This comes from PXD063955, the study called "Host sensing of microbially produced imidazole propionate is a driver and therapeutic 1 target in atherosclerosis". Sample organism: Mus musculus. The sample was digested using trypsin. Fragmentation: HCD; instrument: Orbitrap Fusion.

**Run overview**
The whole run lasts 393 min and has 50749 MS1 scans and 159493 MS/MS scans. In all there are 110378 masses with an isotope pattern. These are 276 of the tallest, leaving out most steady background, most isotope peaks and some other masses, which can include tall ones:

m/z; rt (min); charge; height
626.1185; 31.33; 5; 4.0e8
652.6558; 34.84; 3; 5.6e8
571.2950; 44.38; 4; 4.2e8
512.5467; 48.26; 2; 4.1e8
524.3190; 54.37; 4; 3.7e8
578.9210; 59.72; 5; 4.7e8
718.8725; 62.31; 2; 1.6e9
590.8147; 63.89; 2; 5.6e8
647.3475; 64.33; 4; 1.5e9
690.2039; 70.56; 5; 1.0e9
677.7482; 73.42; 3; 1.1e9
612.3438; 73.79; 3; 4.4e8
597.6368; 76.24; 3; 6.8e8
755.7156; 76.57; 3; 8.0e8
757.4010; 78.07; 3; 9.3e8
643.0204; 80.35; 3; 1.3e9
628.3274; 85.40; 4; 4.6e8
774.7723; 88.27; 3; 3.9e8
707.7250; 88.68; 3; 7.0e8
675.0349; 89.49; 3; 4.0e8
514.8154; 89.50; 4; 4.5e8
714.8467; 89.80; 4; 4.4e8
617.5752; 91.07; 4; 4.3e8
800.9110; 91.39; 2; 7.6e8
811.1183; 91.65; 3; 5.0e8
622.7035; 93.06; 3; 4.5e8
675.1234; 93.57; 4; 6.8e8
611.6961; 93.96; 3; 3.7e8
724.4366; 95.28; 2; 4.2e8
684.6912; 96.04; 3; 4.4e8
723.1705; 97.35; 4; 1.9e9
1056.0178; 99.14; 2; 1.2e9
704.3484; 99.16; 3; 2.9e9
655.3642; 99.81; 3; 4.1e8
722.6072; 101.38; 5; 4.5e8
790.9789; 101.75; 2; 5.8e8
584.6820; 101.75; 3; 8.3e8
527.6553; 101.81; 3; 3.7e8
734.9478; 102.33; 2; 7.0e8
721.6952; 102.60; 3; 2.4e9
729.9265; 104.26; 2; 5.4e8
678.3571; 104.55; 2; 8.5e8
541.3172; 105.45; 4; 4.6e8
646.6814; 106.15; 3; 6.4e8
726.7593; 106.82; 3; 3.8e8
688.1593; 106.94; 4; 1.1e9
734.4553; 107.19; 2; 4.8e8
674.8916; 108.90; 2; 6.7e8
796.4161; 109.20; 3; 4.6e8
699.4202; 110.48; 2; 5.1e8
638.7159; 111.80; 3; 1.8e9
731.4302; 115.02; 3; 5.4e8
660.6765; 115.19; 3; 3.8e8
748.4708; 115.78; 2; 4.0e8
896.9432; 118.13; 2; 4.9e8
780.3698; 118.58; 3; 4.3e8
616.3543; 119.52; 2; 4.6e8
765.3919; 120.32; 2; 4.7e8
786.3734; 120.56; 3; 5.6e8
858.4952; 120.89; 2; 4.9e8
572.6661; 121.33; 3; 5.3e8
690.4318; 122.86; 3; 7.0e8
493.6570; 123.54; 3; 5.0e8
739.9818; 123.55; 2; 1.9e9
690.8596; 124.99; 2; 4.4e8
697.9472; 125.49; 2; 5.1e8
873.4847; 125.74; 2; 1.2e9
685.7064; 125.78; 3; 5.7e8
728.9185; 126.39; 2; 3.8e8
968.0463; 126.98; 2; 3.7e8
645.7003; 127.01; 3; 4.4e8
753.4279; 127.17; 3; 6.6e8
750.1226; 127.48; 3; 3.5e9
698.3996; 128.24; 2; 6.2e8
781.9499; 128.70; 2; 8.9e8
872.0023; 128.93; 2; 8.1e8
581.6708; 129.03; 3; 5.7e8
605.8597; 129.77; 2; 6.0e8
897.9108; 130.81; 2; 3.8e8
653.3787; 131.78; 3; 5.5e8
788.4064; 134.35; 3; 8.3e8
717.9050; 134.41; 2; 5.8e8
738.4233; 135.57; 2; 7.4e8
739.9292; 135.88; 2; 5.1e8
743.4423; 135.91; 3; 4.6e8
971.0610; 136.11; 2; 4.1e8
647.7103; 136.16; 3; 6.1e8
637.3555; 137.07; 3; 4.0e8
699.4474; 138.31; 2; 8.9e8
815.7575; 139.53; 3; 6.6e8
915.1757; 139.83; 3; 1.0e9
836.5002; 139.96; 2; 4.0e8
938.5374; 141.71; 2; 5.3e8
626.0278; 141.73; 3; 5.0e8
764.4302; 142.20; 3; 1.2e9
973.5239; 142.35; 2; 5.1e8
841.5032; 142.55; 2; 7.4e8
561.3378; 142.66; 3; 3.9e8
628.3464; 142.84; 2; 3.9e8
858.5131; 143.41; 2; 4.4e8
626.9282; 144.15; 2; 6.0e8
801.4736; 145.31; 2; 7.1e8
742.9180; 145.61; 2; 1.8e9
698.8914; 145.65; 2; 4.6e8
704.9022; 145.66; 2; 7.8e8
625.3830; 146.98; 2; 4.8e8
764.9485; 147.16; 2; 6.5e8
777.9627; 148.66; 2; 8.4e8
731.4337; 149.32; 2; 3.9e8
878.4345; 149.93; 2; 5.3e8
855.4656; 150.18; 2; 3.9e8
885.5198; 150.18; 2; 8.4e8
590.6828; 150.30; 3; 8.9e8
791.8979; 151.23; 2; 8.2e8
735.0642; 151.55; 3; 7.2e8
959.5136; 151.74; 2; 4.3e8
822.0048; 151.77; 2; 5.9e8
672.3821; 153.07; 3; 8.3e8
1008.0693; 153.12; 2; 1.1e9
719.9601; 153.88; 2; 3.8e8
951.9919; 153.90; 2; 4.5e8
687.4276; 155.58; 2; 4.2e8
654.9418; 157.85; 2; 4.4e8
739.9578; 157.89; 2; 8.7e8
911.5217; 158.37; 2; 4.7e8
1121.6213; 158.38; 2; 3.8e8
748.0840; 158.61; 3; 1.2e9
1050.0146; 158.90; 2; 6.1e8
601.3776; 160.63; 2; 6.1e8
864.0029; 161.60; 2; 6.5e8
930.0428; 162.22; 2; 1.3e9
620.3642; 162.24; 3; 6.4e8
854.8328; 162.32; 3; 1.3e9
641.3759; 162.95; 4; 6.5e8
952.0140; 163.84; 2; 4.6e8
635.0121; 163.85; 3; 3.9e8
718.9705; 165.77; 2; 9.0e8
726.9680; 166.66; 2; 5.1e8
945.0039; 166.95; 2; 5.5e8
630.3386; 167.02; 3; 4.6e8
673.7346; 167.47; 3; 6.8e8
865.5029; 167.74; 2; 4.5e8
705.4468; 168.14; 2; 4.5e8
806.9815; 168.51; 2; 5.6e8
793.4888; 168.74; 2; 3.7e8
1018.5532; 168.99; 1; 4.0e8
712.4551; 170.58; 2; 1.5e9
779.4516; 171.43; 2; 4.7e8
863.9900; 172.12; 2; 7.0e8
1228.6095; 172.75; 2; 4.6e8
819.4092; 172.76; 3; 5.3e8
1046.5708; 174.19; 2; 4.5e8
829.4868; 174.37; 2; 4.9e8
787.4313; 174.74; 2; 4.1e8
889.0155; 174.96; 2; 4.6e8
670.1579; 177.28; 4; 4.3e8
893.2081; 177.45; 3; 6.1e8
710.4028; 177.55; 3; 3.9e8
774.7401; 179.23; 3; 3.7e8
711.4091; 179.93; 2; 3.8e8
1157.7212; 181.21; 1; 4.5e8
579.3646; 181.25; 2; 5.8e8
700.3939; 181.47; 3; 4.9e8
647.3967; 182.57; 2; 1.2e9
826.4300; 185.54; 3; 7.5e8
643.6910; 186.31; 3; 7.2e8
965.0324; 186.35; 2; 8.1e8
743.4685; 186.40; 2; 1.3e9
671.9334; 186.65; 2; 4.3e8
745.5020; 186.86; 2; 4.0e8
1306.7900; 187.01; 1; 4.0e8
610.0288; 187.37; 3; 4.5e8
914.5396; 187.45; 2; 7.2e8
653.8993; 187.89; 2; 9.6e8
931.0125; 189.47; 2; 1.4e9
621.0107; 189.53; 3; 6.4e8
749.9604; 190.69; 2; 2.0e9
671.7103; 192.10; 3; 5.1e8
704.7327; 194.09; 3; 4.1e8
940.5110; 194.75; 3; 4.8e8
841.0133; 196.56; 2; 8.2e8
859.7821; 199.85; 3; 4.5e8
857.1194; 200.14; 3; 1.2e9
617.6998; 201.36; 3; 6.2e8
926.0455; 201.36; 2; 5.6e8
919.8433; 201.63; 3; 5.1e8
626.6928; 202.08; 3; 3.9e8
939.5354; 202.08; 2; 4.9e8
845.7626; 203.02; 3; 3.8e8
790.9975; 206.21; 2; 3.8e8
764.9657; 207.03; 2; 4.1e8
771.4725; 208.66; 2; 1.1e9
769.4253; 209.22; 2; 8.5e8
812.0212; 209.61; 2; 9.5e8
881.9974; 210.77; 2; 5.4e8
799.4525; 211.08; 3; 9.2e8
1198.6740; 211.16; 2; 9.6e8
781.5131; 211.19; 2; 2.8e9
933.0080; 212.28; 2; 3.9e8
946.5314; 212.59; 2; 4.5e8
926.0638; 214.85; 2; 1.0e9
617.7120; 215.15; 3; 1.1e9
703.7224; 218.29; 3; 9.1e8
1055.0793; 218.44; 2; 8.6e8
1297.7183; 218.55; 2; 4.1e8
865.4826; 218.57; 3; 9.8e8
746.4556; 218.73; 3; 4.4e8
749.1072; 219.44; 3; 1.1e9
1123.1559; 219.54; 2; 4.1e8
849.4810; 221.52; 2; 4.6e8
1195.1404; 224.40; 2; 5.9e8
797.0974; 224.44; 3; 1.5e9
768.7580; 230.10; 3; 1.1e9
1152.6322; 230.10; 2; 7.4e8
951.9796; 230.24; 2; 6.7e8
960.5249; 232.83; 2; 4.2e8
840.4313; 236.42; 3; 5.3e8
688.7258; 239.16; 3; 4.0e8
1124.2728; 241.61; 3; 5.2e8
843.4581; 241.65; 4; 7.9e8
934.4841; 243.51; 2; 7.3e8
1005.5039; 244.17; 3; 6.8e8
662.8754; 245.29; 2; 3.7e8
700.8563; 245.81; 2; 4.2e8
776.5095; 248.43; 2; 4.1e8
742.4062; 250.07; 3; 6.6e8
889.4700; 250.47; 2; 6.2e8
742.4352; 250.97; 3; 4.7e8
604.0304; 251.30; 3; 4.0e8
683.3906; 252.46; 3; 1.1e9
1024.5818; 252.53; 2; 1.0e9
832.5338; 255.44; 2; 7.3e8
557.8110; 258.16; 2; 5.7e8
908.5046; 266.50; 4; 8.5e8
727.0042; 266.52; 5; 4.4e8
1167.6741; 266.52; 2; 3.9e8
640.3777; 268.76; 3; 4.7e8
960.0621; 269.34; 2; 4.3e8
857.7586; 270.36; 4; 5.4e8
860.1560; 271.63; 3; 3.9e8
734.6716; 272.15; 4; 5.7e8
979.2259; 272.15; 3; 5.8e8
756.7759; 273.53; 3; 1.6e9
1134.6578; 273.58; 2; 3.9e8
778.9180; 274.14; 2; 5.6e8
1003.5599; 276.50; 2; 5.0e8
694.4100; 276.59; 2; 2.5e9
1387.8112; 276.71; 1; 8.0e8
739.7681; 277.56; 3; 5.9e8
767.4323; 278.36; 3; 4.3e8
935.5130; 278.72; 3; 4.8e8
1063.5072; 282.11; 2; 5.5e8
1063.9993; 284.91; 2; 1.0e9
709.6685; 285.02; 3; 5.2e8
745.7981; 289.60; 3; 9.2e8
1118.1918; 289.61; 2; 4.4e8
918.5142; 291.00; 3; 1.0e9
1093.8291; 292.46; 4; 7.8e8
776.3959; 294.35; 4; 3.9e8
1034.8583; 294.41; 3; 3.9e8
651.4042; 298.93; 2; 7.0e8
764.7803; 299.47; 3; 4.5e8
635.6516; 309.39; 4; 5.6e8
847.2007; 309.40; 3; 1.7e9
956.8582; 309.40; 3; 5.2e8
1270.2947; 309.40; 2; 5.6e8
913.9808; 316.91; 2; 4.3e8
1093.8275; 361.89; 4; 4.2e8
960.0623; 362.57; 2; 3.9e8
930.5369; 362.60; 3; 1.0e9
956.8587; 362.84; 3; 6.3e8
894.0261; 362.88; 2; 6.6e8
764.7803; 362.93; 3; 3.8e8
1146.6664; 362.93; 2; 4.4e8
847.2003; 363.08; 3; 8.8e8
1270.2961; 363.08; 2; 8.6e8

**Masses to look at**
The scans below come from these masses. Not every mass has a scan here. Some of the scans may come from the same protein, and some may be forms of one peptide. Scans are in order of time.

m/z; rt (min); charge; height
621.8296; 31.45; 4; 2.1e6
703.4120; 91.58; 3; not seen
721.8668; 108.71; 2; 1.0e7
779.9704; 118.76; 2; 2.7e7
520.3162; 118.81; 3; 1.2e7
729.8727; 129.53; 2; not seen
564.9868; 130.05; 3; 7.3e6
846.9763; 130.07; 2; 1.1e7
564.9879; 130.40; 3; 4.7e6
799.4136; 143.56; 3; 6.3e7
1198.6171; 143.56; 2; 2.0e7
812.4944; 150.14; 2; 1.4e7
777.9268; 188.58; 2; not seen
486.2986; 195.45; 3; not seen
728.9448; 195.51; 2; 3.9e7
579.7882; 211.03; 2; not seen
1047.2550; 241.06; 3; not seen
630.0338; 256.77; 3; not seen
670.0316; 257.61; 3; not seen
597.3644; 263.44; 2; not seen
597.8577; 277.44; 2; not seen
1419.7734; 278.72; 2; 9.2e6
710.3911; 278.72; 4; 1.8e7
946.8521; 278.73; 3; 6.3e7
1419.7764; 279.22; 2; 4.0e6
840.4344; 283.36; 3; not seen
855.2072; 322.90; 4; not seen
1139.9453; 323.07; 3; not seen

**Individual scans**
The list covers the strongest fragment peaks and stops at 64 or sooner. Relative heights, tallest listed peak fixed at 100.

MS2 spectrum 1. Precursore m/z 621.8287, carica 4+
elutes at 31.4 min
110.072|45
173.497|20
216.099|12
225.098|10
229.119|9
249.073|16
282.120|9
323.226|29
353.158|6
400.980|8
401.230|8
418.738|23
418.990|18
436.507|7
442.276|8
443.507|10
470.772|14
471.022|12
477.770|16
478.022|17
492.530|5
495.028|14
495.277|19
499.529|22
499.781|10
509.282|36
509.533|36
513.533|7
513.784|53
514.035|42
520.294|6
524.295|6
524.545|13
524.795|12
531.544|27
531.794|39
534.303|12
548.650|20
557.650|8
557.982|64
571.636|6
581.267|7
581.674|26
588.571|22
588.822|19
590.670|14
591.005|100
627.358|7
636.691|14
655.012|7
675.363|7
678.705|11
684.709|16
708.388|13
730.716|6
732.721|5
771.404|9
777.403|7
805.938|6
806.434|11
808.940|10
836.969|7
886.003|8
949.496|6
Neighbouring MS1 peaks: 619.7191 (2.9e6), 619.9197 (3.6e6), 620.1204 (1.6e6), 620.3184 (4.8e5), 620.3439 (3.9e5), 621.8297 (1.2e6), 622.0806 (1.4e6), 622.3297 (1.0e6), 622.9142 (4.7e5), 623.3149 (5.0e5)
Marked peaks: none made
Match: unassigned

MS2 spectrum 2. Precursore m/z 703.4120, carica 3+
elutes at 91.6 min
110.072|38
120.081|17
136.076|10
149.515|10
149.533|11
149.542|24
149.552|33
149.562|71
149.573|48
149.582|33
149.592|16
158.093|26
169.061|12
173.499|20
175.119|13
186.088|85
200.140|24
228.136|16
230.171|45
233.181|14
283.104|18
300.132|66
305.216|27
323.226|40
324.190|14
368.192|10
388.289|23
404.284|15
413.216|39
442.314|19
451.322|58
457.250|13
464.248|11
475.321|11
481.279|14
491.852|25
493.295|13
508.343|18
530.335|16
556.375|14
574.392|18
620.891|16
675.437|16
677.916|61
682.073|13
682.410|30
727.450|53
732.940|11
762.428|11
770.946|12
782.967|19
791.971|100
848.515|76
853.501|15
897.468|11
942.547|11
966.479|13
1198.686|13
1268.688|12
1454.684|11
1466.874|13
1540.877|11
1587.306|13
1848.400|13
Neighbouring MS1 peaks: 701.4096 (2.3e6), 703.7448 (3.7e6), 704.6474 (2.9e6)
Marked peaks:
451.32  y1 +K(tmtpro)
442.31  y2^2+ +K(tmtpro)
491.85  y3^2+ +V
556.38  y4^2+ +E
620.89  y5^2+ +E
677.92  y6^2+ +N
727.45  y7^2+ +V
791.97  y8^2+ +E
848.52  y9^2+ +I
186.09  b2 +NA
300.13  b3 +N
413.22  b4 +L
782.97  y8-H2O^2+
169.06  b2-NH3
283.10  b3-NH3
158.09  a2
200.14  NL-CO internal
228.14  NL internal
305.22  cleaved tag
Match: NANLIEVNEEVK(tmtpro)K(tmtpro), probability 0.99
Protein: Vacuolar fusion protein CCZ1 homolog (Ccz1, Q8C1Y8)

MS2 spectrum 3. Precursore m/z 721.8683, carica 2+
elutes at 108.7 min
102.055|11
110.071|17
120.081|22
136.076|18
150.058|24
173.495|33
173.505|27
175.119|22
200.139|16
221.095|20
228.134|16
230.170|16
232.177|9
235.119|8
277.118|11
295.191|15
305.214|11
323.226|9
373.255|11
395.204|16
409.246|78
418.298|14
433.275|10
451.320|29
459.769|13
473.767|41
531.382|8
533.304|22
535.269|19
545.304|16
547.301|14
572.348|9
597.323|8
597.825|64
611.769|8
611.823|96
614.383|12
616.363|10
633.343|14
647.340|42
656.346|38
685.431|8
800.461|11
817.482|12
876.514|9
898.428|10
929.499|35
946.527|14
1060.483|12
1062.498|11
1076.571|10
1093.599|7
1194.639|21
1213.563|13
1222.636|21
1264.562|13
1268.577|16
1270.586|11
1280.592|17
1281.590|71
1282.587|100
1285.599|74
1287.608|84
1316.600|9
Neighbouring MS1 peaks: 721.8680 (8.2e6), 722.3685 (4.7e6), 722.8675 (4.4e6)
Marked peaks:
150.06  y1 +M
221.10  y2 +A
433.28  b1 +(tmtpro)-Q
817.48  b4 +RID
409.25  b4^2+
946.53  b5 +E
473.77  b5^2+
1093.60  b6 +F
547.30  b6^2+
1222.64  b7 +E
611.82  b7^2+
647.34  b8^2+ +A
572.35  b2-NH3
685.43  b3-NH3
800.46  b4-NH3
929.50  b5-NH3
1076.57  b6-NH3
1194.64  a7
102.06  immonium E
120.08  immonium F
305.21  cleaved tag
Match: (tmtpro)-QRIDEFEAM, probability 0.99
Protein: Ezrin (Ezr, P26040) (or a close relative)

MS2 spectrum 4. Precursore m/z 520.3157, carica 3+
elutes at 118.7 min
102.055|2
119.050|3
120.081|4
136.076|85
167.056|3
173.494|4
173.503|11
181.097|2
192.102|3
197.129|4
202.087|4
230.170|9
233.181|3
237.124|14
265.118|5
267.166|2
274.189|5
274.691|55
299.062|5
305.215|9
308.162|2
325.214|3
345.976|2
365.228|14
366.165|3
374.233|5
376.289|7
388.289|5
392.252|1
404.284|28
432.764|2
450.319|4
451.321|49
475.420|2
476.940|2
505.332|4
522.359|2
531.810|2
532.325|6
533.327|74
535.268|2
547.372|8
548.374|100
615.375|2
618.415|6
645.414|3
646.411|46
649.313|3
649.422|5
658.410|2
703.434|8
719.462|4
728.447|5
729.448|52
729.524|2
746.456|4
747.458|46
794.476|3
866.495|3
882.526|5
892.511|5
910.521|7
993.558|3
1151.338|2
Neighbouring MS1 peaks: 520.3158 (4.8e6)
Marked peaks:
451.32  y1 +K(tmtpro)
548.37  y2 +P
274.69  y2^2+
649.42  y3 +T
325.21  y3^2+
404.28  b1 +(tmtpro)-V
533.33  b2 +E
646.41  b3 +I
747.46  b4 +T
910.52  b5 +Y
794.48  y4-H2O
729.45  b4-H2O
892.51  b5-H2O
993.56  b6-H2O
376.29  a1
505.33  a2
618.42  a3
719.46  a4
882.53  a5
237.12  TY-CO internal
265.12  TY internal
366.17  TYT internal
102.06  immonium E
136.08  immonium Y
305.22  cleaved tag
Match: (tmtpro)-VEITYTPK(tmtpro), probability 0.99
Protein: Isocitrate dehydrogenase [NADP] cytoplasmic (Idh1, O88844)

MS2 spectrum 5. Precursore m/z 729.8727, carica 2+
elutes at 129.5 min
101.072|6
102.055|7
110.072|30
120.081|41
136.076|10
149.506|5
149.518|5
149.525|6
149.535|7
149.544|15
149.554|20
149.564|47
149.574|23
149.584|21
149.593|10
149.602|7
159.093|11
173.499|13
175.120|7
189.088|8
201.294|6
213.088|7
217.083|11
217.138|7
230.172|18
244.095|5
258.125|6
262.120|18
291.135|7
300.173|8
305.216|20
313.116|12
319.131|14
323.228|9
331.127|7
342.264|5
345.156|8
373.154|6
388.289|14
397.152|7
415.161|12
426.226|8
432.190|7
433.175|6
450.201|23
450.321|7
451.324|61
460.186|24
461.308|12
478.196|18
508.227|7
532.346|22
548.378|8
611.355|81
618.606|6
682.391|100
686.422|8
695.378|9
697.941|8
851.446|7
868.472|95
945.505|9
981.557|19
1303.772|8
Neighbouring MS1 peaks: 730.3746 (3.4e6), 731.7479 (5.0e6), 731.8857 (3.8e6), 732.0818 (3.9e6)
Marked peaks:
451.32  y1 +K(tmtpro)
611.36  y2 +C(cam)
682.39  y3 +A
868.47  y4 +W
981.56  y5 +I
217.08  b2 +SE
331.13  b4 +GG
478.20  b5 +F
851.45  y4-NH3
313.12  b4-H2O
460.19  b5-H2O
189.09  a2
450.20  a5
244.10  EGG internal
258.13  WA internal
262.12  GGF internal
300.17  IW internal
102.06  immonium E
120.08  immonium F
159.09  immonium W
305.22  cleaved tag
Match: SEGGFIWAC(cam)K(tmtpro), probability 0.99
Protein: Isocitrate dehydrogenase [NADP] cytoplasmic (Idh1, O88844)

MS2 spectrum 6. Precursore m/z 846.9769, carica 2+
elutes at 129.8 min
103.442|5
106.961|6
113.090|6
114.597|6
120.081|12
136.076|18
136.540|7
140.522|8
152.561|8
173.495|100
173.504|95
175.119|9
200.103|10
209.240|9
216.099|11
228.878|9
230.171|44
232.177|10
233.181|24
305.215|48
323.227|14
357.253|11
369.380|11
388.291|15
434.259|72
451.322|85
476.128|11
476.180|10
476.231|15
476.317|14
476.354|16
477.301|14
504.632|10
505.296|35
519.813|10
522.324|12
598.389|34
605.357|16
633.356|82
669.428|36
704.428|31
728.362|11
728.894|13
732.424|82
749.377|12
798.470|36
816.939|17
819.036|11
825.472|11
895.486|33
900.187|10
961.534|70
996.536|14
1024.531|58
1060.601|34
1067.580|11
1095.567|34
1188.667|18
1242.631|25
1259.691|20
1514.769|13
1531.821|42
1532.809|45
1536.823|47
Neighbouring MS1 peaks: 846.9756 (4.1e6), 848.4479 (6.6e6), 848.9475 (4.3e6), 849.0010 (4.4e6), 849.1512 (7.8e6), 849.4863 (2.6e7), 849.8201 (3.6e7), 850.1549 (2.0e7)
Marked peaks:
451.32  y1 +K(tmtpro)
598.39  y2 +F
669.43  y3 +A
798.47  y4 +E
961.53  y5 +Y
1060.60  y6 +V
1188.67  y7 +Q
1259.69  y8 +A
434.26  b1 +(tmtpro)-E
505.30  b2 +A
633.36  b3 +Q
732.42  b4 +V
895.49  b5 +Y
1024.53  b6 +E
1095.57  b7 +A
1242.63  b8 +F
477.30  a2
605.36  a3
704.43  a4
996.54  a6
200.10  AQ internal
120.08  immonium F
136.08  immonium Y
305.22  cleaved tag
Match: (tmtpro)-EAQVYEAFK(tmtpro), probability 0.99
Protein: Succinate--CoA ligase [GDP-forming] subunit beta, mitochondrial (Suclg2, Q9Z2I8)

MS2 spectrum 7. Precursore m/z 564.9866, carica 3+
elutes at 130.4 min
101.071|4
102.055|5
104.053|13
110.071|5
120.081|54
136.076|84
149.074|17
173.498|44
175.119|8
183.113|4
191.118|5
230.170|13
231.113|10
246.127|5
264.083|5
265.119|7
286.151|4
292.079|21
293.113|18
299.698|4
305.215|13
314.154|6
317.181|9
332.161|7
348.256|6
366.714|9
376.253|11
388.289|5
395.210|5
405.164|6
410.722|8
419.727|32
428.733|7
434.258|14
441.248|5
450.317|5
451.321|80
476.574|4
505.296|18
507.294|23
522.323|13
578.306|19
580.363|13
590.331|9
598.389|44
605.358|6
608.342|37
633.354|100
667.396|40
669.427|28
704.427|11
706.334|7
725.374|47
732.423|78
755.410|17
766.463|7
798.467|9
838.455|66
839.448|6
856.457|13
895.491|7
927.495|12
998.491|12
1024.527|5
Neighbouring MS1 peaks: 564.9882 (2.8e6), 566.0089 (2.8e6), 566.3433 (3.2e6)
Same neutral mass as scan 6, in a different charge state. Recurring here: that scan's b3, b4, b5, b6, y1, y2, y3 and y4.
Marked peaks:
451.32  y1 +K(tmtpro)
598.39  y2 +F
299.70  y2^2+
669.43  y3 +A
798.47  y4 +E
434.26  b1 +(tmtpro)-E
505.30  b2 +A
633.35  b3 +Q
732.42  b4 +V
895.49  b5 +Y
1024.53  b6 +E
605.36  a3
704.43  a4
265.12  YE-CO internal
293.11  YE internal
101.07  immonium Q
102.06  immonium E
120.08  immonium F
136.08  immonium Y
305.22  cleaved tag
Match: (tmtpro)-EAQVYEAFK(tmtpro), probability 0.99
Protein: Succinate--CoA ligase [GDP-forming] subunit beta, mitochondrial (Suclg2, Q9Z2I8)

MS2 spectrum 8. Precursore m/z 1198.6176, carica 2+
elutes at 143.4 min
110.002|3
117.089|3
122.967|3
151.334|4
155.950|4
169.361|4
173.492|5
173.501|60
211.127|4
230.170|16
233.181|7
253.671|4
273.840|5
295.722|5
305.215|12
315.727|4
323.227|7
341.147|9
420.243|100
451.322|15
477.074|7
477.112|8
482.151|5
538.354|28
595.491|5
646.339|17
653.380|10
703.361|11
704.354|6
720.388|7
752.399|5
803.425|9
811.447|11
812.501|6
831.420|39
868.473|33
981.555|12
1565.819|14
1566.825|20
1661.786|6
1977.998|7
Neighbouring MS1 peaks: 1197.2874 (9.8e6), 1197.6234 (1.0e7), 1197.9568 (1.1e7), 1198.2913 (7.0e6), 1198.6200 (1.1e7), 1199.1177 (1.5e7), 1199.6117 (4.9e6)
Marked peaks:
451.32  y1 +K(tmtpro)
538.35  y2 +S
653.38  y3 +D
811.45  y5 +GT
868.47  y6 +G
981.56  y7 +L
1565.82  y13
420.24  b1 +(tmtpro)-D
646.34  b3 +PE
703.36  b4 +G
831.42  b5 +Q
803.43  a5
341.15  PGGE internal
305.22  cleaved tag
1566.83  y13 M+1
Match: (tmtpro)-DPEGQPGGELMLGGTDSK(tmtpro), probability 0.99
Protein: Cathepsin D (Ctsd, P18242)

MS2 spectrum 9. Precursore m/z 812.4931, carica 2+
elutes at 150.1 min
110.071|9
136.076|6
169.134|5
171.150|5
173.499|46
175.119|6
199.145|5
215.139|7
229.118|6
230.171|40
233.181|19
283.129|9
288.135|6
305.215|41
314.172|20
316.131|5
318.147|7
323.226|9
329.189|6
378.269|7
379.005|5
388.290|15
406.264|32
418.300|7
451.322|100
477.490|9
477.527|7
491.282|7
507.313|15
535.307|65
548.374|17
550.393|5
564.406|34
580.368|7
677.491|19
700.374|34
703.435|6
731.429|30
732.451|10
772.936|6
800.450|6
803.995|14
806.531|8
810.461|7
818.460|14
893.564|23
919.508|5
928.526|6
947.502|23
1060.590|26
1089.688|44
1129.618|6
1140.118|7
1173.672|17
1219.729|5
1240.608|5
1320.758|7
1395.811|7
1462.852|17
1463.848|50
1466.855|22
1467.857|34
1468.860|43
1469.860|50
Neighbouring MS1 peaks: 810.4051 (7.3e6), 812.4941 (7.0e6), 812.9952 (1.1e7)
Marked peaks:
451.32  y1 +K(tmtpro)
564.41  y2 +L
677.49  y3 +L
806.53  y4 +E
893.56  y5 +S
1089.69  y7 +PV
406.26  b1 +(tmtpro)-T
535.31  b2 +E
731.43  b4 +PV
818.46  b5 +S
947.50  b6 +E
1060.59  b7 +L
1173.67  b8 +L
800.45  b5-H2O
378.27  a1
507.31  a2
703.44  a4
919.51  a6
305.22  cleaved tag
Match: (tmtpro)-TEPVSELLK(tmtpro), probability 0.99
Protein: Cathepsin D (Ctsd, P18242)

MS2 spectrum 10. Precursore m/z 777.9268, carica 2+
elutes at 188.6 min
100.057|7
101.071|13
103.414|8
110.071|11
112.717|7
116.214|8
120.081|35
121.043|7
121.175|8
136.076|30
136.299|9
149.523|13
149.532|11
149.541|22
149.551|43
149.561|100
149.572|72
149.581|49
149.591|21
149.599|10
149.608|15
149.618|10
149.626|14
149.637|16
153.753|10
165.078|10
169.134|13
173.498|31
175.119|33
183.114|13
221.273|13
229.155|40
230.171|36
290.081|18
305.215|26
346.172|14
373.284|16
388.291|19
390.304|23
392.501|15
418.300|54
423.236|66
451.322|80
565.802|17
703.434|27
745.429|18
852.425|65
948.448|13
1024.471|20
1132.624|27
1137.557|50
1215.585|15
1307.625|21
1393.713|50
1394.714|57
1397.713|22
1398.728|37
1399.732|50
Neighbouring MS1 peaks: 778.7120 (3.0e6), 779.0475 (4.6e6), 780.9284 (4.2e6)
Marked peaks:
175.12  y1 +R
423.24  y3 +FT
852.43  y7
1024.47  y9 +GD
1137.56  y10 +L
418.30  b1 +(tmtpro)-I
703.43  b4 +LGD
1132.62  b8
390.30  a1
120.08  immonium F
305.22  cleaved tag
Match: (tmtpro)-ILGDINSDFTR, probability 0.99
Protein: Vacuolar fusion protein CCZ1 homolog (Ccz1, Q8C1Y8)

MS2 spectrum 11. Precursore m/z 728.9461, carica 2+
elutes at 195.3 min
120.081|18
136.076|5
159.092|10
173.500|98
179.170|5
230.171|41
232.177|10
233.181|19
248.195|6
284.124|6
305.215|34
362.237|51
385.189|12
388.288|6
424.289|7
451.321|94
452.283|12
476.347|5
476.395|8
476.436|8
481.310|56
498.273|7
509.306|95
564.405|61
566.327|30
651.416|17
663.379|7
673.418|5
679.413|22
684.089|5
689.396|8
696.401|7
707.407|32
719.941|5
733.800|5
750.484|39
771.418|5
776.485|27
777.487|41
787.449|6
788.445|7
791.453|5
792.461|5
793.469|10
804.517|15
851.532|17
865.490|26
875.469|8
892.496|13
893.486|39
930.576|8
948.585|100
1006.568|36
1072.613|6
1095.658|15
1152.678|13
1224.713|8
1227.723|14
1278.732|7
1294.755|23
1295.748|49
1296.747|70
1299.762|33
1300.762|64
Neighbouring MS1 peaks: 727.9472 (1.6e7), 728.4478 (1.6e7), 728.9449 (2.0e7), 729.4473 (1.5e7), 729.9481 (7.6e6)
Marked peaks:
451.32  y1 +K(tmtpro)
564.41  y2 +L
750.48  y3 +W
851.53  y4 +T
948.59  y5 +P
1095.66  y6 +F
362.24  b1 +(tmtpro)-G
509.31  b2 +F
707.41  b4 +PT
893.49  b5 +W
1006.57  b6 +L
930.58  y5-H2O
689.40  b4-H2O
875.47  b5-H2O
481.31  a2
679.41  a4
865.49  a5
719.94  parent-H2O^2+
385.19  PTW internal
498.27  PTWL internal
120.08  immonium F
159.09  immonium W
305.22  cleaved tag
Match: (tmtpro)-GFPTWLK(tmtpro), probability 0.99
Protein: Ezrin (Ezr, P26040)

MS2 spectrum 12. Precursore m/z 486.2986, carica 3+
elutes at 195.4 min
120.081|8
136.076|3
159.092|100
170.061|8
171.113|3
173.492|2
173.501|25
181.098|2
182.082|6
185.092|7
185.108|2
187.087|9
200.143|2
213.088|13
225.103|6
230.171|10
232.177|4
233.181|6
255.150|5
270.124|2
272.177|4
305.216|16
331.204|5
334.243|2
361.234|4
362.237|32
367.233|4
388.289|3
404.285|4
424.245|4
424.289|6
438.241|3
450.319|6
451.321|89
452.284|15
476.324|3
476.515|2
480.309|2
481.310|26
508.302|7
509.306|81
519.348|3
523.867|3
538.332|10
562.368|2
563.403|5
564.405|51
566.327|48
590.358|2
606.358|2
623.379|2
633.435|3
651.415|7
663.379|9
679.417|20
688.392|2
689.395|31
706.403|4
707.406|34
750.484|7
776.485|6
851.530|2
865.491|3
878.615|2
Same neutral mass as scan 11, in a different charge state and at about the same time. Shared peaks include that scan's b1, b2, b4, y1, y2, y3 and y4.
Marked peaks:
451.32  y1 +K(tmtpro)
564.41  y2 +L
750.48  y3 +W
851.53  y4 +T
362.24  b1 +(tmtpro)-G
509.31  b2 +F
606.36  b3 +P
707.41  b4 +T
367.23  y3-NH3^2+
689.40  b4-H2O
334.24  a1
481.31  a2
120.08  immonium F
159.09  immonium W
305.22  cleaved tag
Match: (tmtpro)-GFPTWLK(tmtpro), probability 0.99
Protein: Ezrin (Ezr, P26040)

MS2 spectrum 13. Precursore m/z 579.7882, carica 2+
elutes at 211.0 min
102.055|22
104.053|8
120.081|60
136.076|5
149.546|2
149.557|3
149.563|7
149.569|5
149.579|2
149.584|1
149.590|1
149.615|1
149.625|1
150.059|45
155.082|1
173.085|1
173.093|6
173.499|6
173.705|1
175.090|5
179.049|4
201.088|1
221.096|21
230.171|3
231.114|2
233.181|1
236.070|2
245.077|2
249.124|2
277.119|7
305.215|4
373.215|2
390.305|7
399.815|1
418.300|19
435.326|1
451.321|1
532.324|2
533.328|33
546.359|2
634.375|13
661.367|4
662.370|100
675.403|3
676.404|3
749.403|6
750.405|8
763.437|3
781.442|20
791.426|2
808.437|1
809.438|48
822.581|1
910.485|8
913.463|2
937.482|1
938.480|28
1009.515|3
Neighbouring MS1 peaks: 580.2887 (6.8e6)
Compared with scan 3, the neutral mass is about 284.16 Da lighter. Shared peaks include scan 3's y1 and y2. Moved by the same mass: that scan's b4 to 533.33 (b2 here), b5 to 662.37 (b3 here), b6 to 809.44 (b4 here), b7 to 938.48 (b5 here).
Marked peaks:
150.06  y1 +M
221.10  y2 +A
418.30  b1 +(tmtpro)-I
533.33  b2 +D
662.37  b3 +E
809.44  b4 +F
938.48  b5 +E
1009.52  b6 +A
791.43  b4-H2O
390.31  a1
634.38  a3
781.44  a4
910.49  a5
173.09  EA-CO internal
201.09  EA internal
245.08  DE internal
249.12  EF-CO internal
277.12  EF internal
102.06  immonium E
104.05  immonium M
120.08  immonium F
305.22  cleaved tag
Match: (tmtpro)-IDEFEAM, probability 0.99
Protein: Ezrin (Ezr, P26040) (or a close relative)

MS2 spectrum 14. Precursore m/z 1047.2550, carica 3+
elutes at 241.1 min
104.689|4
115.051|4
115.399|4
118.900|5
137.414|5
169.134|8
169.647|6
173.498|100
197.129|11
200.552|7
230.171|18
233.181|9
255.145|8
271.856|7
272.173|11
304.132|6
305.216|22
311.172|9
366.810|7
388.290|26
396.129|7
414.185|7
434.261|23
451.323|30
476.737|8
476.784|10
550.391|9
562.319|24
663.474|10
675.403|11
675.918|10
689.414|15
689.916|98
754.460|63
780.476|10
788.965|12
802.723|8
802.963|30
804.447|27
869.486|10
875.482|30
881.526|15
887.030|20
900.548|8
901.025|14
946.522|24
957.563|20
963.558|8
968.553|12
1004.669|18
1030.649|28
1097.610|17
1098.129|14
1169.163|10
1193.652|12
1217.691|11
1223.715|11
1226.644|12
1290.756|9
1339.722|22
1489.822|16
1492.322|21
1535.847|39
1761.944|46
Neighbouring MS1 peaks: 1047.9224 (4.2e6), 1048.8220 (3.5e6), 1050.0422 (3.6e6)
Marked peaks:
272.17  y2 +PR
754.46  y7
869.49  y8 +D
968.55  y9 +V
1226.64  y11 +EE
1339.72  y12 +I
1535.85  y14 +PV
1761.94  y16 +PE
434.26  b1 +(tmtpro)-E
562.32  b2 +Q
675.40  b3 +L
804.45  b4 +E
875.48  b5 +A
946.52  b6 +A
689.92  b7^2+ +K(tmtpro)
802.96  b9^2+ +PE
901.03  b11^2+ +PV
957.56  b12^2+ +I
1193.65  b16^2+
255.15  y2-NH3
169.13  PV-CO internal
197.13  PV internal
305.22  cleaved tag
Match: (tmtpro)-EQLEAAK(tmtpro)PEPVIEEVDLANLAPR, probability 0.99
Protein: Coiled-coil domain-containing protein 12 (Ccdc12, Q8R344)

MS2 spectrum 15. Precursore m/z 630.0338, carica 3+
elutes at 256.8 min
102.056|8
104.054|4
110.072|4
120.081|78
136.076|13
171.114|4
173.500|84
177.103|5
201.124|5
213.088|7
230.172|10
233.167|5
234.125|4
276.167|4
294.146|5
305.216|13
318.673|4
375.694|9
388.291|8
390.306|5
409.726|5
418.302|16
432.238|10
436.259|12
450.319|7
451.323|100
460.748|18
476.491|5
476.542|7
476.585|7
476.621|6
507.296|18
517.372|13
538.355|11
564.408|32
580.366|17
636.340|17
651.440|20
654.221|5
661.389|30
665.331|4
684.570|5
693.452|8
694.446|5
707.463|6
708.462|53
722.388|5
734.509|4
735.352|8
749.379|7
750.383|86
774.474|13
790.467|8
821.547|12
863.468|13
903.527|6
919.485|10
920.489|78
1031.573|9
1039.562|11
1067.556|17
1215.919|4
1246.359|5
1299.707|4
Marked peaks:
451.32  y1 +K(tmtpro)
564.41  y2 +L
651.44  y3 +S
708.46  y4 +G
821.55  y5 +L
436.26  b1 +(tmtpro)-M
507.30  b2 +A
636.34  b3 +E
750.38  b4 +N
863.47  b5 +L
920.49  b6 +G
1067.56  b7 +F
722.39  a4
1039.56  a7
171.11  LG internal
201.12  SL internal
102.06  immonium E
104.05  immonium M
120.08  immonium F
305.22  cleaved tag
Match: (tmtpro)-MAENLGFLGSLK(tmtpro), probability 0.99
Protein: Succinate--CoA ligase [GDP-forming] subunit beta, mitochondrial (Suclg2, Q9Z2I8)

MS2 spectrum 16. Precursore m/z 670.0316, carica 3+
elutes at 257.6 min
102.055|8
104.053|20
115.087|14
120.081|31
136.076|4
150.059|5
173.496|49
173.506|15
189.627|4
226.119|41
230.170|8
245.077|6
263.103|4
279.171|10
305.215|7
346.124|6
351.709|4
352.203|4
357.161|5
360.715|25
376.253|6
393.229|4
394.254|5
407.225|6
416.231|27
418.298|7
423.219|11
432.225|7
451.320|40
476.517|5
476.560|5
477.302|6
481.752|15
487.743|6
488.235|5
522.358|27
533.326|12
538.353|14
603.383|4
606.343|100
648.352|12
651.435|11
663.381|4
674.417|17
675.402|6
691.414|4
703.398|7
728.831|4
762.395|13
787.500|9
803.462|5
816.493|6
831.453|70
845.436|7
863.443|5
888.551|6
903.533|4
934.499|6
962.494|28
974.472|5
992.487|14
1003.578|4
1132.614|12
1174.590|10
Marked peaks:
451.32  y1 +K(tmtpro)
522.36  y2 +A
816.49  y4 +FF
903.53  y5 +S
418.30  b1 +(tmtpro)-L
533.33  b2 +D
648.35  b3 +N(deam)
762.40  b4 +N
863.44  b5 +T
992.49  b6 +E
845.44  b5-H2O
974.47  b6-H2O
1174.59  b8-H2O
102.06  immonium E
120.08  immonium F
305.22  cleaved tag
Match: (tmtpro)-LDN(deam)NTELSFFAK(tmtpro), probability 0.98
Protein: Isocitrate dehydrogenase [NADP] cytoplasmic (Idh1, O88844)

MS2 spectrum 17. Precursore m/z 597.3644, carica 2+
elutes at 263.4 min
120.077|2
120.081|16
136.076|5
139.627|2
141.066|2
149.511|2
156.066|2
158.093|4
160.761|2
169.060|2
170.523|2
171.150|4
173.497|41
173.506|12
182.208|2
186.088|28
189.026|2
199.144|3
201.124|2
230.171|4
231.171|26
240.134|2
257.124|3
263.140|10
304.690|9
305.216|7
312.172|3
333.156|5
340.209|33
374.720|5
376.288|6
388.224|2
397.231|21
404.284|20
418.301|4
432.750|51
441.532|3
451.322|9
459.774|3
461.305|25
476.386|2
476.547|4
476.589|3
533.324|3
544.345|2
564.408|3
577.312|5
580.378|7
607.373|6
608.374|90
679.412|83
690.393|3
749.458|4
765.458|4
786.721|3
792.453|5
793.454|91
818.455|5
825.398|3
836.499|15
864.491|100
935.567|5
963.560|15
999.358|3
Marked peaks:
231.17  y2 +VL
404.28  b1 +(tmtpro)-V
461.31  b2 +G
608.37  b3 +F
679.41  b4 +A
793.45  b5 +N
864.49  b6 +A
963.56  b7 +V
376.29  a1
580.38  a3
765.46  a5
836.50  a6
935.57  a7
158.09  AN-CO internal
171.15  VV-CO internal
186.09  AN internal
199.14  VV internal
257.12  ANA internal
333.16  FAN internal
120.08  immonium F
305.22  cleaved tag
Match: (tmtpro)-VGFANAVVL, probability 0.99
Protein: Cathepsin D (Ctsd, P18242)

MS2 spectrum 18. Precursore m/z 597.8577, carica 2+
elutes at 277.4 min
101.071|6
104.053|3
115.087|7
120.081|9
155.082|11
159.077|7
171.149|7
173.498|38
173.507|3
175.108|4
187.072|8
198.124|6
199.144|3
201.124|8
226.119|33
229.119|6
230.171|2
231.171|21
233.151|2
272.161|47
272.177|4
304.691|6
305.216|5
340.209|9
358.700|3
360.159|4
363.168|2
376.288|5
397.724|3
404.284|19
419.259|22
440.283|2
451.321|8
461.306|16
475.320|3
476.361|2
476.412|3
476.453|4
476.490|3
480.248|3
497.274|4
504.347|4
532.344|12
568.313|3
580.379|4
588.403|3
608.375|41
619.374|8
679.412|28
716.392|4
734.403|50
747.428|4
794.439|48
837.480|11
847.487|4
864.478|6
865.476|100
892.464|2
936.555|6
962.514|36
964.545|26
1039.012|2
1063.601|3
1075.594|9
Relative to scan 17, this peptide measures about 0.99 Da heavier. Recurring here: that scan's b1, b2, b3, b4 and y2. Shifted by that mass: that scan's b5 to 794.44, b6 to 865.48, b7 to 964.55.
Marked peaks:
231.17  y2 +VL
404.28  b1 +(tmtpro)-V
461.31  b2 +G
608.38  b3 +F
679.41  b4 +A
794.44  b5 +N(deam)
865.48  b6 +A
964.55  b7 +V
376.29  a1
580.38  a3
837.48  a6
936.56  a7
159.08  AN(deam)-CO internal
171.15  VV-CO internal
187.07  AN(deam) internal
199.14  VV internal
120.08  immonium F
305.22  cleaved tag
Match: (tmtpro)-VGFAN(deam)AVVL, probability 0.99
Protein: Cathepsin D (Ctsd, P18242)

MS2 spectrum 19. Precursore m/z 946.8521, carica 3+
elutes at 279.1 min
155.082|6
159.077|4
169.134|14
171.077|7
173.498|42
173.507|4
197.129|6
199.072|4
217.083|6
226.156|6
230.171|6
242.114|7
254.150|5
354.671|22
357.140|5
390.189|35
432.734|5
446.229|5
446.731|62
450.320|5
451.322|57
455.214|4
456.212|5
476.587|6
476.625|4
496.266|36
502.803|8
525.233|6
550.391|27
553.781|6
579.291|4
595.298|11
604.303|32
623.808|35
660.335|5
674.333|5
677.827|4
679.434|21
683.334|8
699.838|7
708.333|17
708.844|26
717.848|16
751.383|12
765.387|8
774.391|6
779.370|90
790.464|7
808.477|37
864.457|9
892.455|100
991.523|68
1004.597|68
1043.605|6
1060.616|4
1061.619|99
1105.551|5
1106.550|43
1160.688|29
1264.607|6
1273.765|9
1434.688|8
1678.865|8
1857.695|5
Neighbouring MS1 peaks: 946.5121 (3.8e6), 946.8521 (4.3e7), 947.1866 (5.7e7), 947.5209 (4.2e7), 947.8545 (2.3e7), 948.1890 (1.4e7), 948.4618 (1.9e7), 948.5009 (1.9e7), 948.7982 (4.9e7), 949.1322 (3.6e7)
Marked peaks:
451.32  y1 +K(tmtpro)
550.39  y2 +V
679.43  y3 +E
808.48  y4 +E
1004.60  y6 +PV
502.80  y6^2+
1061.62  y7 +G
1160.69  y8 +V
1273.77  y9 +L
579.29  b3 +(tmtpro)-GGC(cam)
708.33  b4 +E
779.37  b5 +A
892.46  b6 +I
991.52  b7 +V
1106.55  b8 +D
1678.87  b14
790.46  y4-H2O
1043.61  y7-H2O
1434.69  b12-H2O
864.46  a6
155.08  GP internal
159.08  TG internal
169.13  PV-CO internal
197.13  PV internal
199.07  DT-H2O internal
217.08  DT internal
254.15  VGP internal
455.21  PVEE internal
Match: (tmtpro)-GGC(cam)EAIVDTGTSLLVGPVEEVK(tmtpro), probability 0.99
Protein: Cathepsin D (Ctsd, P18242)

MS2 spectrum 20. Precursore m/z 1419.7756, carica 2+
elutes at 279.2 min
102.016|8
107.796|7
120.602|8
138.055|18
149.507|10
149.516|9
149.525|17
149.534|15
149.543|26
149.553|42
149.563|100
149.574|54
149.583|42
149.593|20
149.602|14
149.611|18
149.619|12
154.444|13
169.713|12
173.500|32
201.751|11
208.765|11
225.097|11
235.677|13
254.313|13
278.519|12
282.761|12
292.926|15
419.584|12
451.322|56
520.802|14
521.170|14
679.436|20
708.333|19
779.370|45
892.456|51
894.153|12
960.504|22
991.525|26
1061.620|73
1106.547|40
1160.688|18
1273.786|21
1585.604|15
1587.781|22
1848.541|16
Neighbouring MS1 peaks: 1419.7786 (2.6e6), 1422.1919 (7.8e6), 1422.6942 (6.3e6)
The same neutral mass as scan 19, in a different charge state and at about the same time. Shared peaks include that scan's b6, b7, b8, y1, y3, y7, y8 and y9.
Marked peaks:
451.32  y1 +K(tmtpro)
679.44  y3 +EV
1061.62  y7
1160.69  y8 +V
1273.79  y9 +L
708.33  b4
779.37  b5 +A
892.46  b6 +I
991.53  b7 +V
1106.55  b8 +D
Match: (tmtpro)-GGC(cam)EAIVDTGTSLLVGPVEEVK(tmtpro), probability 0.90
Protein: Cathepsin D (Ctsd, P18242)

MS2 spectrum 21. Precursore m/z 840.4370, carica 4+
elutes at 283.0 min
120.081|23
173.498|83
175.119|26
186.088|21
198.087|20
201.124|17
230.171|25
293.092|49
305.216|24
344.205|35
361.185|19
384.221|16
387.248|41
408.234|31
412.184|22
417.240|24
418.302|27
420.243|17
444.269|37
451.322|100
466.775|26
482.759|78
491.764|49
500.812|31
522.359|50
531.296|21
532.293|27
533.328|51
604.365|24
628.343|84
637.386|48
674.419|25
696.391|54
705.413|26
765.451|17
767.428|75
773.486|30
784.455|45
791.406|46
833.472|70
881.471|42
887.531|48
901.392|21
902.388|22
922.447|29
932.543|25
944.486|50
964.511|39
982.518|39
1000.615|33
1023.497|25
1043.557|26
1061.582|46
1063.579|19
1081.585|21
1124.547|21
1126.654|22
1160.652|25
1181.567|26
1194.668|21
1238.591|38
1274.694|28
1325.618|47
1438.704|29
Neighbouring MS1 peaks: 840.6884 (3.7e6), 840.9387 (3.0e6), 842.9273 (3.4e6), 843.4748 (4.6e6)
Marked peaks:
451.32  y1 +K(tmtpro)
522.36  y2 +A
637.39  y3 +D
784.46  y4 +F
944.49  y5 +C(cam)
1043.56  y6 +V
418.30  b1 +(tmtpro)-I
533.33  b2 +D
604.37  b3 +A
705.41  b4 +T
833.47  b5 +Q
932.54  b6 +V
1061.58  b7 +E
1160.65  b8 +V
1274.69  b9 +N
767.43  y4-NH3
384.22  y4-NH3^2+
412.18  PEGQ internal
120.08  immonium F
305.22  cleaved tag
Match: (tmtpro)-IDATQVEVNPFGETPEGQVVC(cam)FDAK(tmtpro), probability 0.99
Protein: Succinate--CoA ligase [GDP-forming] subunit beta, mitochondrial (Suclg2, Q9Z2I8)

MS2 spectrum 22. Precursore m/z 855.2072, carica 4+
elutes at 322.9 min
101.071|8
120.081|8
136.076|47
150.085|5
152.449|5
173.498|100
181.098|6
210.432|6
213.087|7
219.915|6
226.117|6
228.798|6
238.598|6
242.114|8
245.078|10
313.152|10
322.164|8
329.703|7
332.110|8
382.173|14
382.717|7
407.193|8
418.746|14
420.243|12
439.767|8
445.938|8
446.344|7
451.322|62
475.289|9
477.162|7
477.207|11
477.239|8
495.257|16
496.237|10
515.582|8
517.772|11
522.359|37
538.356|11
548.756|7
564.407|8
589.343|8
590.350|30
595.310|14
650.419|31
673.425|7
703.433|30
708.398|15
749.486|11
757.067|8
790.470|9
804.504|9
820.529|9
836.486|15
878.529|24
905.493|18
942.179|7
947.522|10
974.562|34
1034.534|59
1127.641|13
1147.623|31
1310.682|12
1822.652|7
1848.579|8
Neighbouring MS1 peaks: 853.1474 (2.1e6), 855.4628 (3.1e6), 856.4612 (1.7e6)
Marked peaks:
451.32  y1 +K(tmtpro)
522.36  y2 +A
650.42  y3 +Q
749.49  y4 +V
820.53  y5 +A
1127.64  y8 +GSY
974.56  y16^2+
420.24  b1 +(tmtpro)-D
590.35  b3 +GI
703.43  b4 +L
790.47  b5 +S
905.49  b6 +D
1034.53  b7 +E
1147.62  b8 +I
1310.68  b9 +Y
245.08  DE internal
332.11  SDE internal
595.31  PPETAV internal
101.07  immonium Q
136.08  immonium Y
Match: (tmtpro)-DGILSDEIYC(cam)PPETAVLLGSYAVQAK(tmtpro), probability 0.99
Protein: Ezrin (Ezr, P26040)

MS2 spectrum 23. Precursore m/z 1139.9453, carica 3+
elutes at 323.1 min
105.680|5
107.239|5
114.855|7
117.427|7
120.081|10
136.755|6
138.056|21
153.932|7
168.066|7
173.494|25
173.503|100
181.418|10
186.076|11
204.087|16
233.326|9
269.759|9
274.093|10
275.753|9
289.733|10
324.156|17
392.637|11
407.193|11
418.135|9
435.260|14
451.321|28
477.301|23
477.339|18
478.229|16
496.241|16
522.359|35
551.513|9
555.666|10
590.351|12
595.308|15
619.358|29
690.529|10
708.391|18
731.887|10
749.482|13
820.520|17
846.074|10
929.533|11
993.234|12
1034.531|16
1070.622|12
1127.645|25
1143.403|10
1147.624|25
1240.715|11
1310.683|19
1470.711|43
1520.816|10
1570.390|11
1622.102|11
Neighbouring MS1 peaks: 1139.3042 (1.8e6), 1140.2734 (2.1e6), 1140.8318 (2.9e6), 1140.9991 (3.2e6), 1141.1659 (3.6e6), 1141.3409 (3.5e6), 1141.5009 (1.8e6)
The same neutral mass as scan 22, in a different charge state and at about the same time. Recurring here: that scan's b7, b8, b9, y1, y2, y4, y5 and y8.
Marked peaks:
451.32  y1 +K(tmtpro)
522.36  y2 +A
749.48  y4 +VQ
820.52  y5 +A
1070.62  y7 +SY
1127.65  y8 +G
1240.72  y9 +L
590.35  b3 +(tmtpro)-DGI
1034.53  b7
1147.62  b8 +I
1310.68  b9 +Y
1470.71  b10 +C(cam)
324.16  PPE internal
496.24  PPETA internal
595.31  PPETAV internal
Match: (tmtpro)-DGILSDEIYC(cam)PPETAVLLGSYAVQAK(tmtpro), probability 0.90
Protein: Ezrin (Ezr, P26040)

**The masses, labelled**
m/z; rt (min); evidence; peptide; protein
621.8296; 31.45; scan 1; not assigned; -
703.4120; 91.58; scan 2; NANLIEVNEEVK(tmtpro)K(tmtpro); Ccz1
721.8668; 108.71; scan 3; (tmtpro)-QRIDEFEAM; Ezr (or a close relative)
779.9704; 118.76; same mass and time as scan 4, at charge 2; (tmtpro)-VEITYTPK(tmtpro); Idh1
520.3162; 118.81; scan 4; (tmtpro)-VEITYTPK(tmtpro); Idh1
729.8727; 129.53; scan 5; SEGGFIWAC(cam)K(tmtpro); Idh1
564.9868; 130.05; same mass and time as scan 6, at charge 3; (tmtpro)-EAQVYEAFK(tmtpro); Suclg2
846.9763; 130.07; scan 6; (tmtpro)-EAQVYEAFK(tmtpro); Suclg2
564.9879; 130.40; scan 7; (tmtpro)-EAQVYEAFK(tmtpro); Suclg2
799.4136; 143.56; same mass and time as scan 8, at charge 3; (tmtpro)-DPEGQPGGELMLGGTDSK(tmtpro); Ctsd
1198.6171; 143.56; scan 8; (tmtpro)-DPEGQPGGELMLGGTDSK(tmtpro); Ctsd
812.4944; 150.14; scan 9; (tmtpro)-TEPVSELLK(tmtpro); Ctsd
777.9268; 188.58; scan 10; (tmtpro)-ILGDINSDFTR; Ccz1
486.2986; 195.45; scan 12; (tmtpro)-GFPTWLK(tmtpro); Ezr
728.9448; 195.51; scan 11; (tmtpro)-GFPTWLK(tmtpro); Ezr
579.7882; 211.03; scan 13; (tmtpro)-IDEFEAM; Ezr (or a close relative)
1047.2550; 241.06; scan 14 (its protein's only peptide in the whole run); (tmtpro)-EQLEAAK(tmtpro)PEPVIEEVDLANLAPR; Ccdc12 (rests on one peptide)
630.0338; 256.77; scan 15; (tmtpro)-MAENLGFLGSLK(tmtpro); Suclg2
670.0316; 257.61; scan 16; (tmtpro)-LDN(deam)NTELSFFAK(tmtpro); Idh1
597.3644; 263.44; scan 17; (tmtpro)-VGFANAVVL; Ctsd
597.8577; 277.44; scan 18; (tmtpro)-VGFAN(deam)AVVL; Ctsd
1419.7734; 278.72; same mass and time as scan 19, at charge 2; (tmtpro)-GGC(cam)EAIVDTGTSLLVGPVEEVK(tmtpro); Ctsd
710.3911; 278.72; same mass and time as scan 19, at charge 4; (tmtpro)-GGC(cam)EAIVDTGTSLLVGPVEEVK(tmtpro); Ctsd
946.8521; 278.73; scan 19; (tmtpro)-GGC(cam)EAIVDTGTSLLVGPVEEVK(tmtpro); Ctsd
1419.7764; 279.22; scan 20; (tmtpro)-GGC(cam)EAIVDTGTSLLVGPVEEVK(tmtpro); Ctsd
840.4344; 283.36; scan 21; (tmtpro)-IDATQVEVNPFGETPEGQVVC(cam)FDAK(tmtpro); Suclg2
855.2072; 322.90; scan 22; (tmtpro)-DGILSDEIYC(cam)PPETAVLLGSYAVQAK(tmtpro); Ezr
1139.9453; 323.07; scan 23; (tmtpro)-DGILSDEIYC(cam)PPETAVLLGSYAVQAK(tmtpro); Ezr

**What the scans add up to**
- Scans 2 and 10: 2 peptides of Vacuolar fusion protein CCZ1 homolog (Ccz1, Q8C1Y8). These scans cover residues 410-420 and 455-467 of its 480 residues.
- Scans 3, 11, 12, 13, 22 and 23: 4 peptides of Ezrin (Ezr, P26040). These scans cover residues 54-60, 108-133 and 578-586 of its 586 residues. 2 of the peptides could also come from a close relative.
- Scans 4, 5 and 16: 3 peptides of Isocitrate dehydrogenase [NADP] cytoplasmic (Idh1, O88844). These scans cover residues 152-159, 261-270 and 346-357 of its 414 residues.
- Scans 6, 7, 15 and 21: 3 peptides of Succinate--CoA ligase [GDP-forming] subunit beta, mitochondrial (Suclg2, Q9Z2I8). These scans cover residues 208-219, 236-260 and 340-348 of its 433 residues.
- Scans 8, 9, 17, 18, 19 and 20: 4 peptides of Cathepsin D (Ctsd, P18242). These scans cover residues 64-72, 234-251, 286-307 and 402-410 of its 410 residues.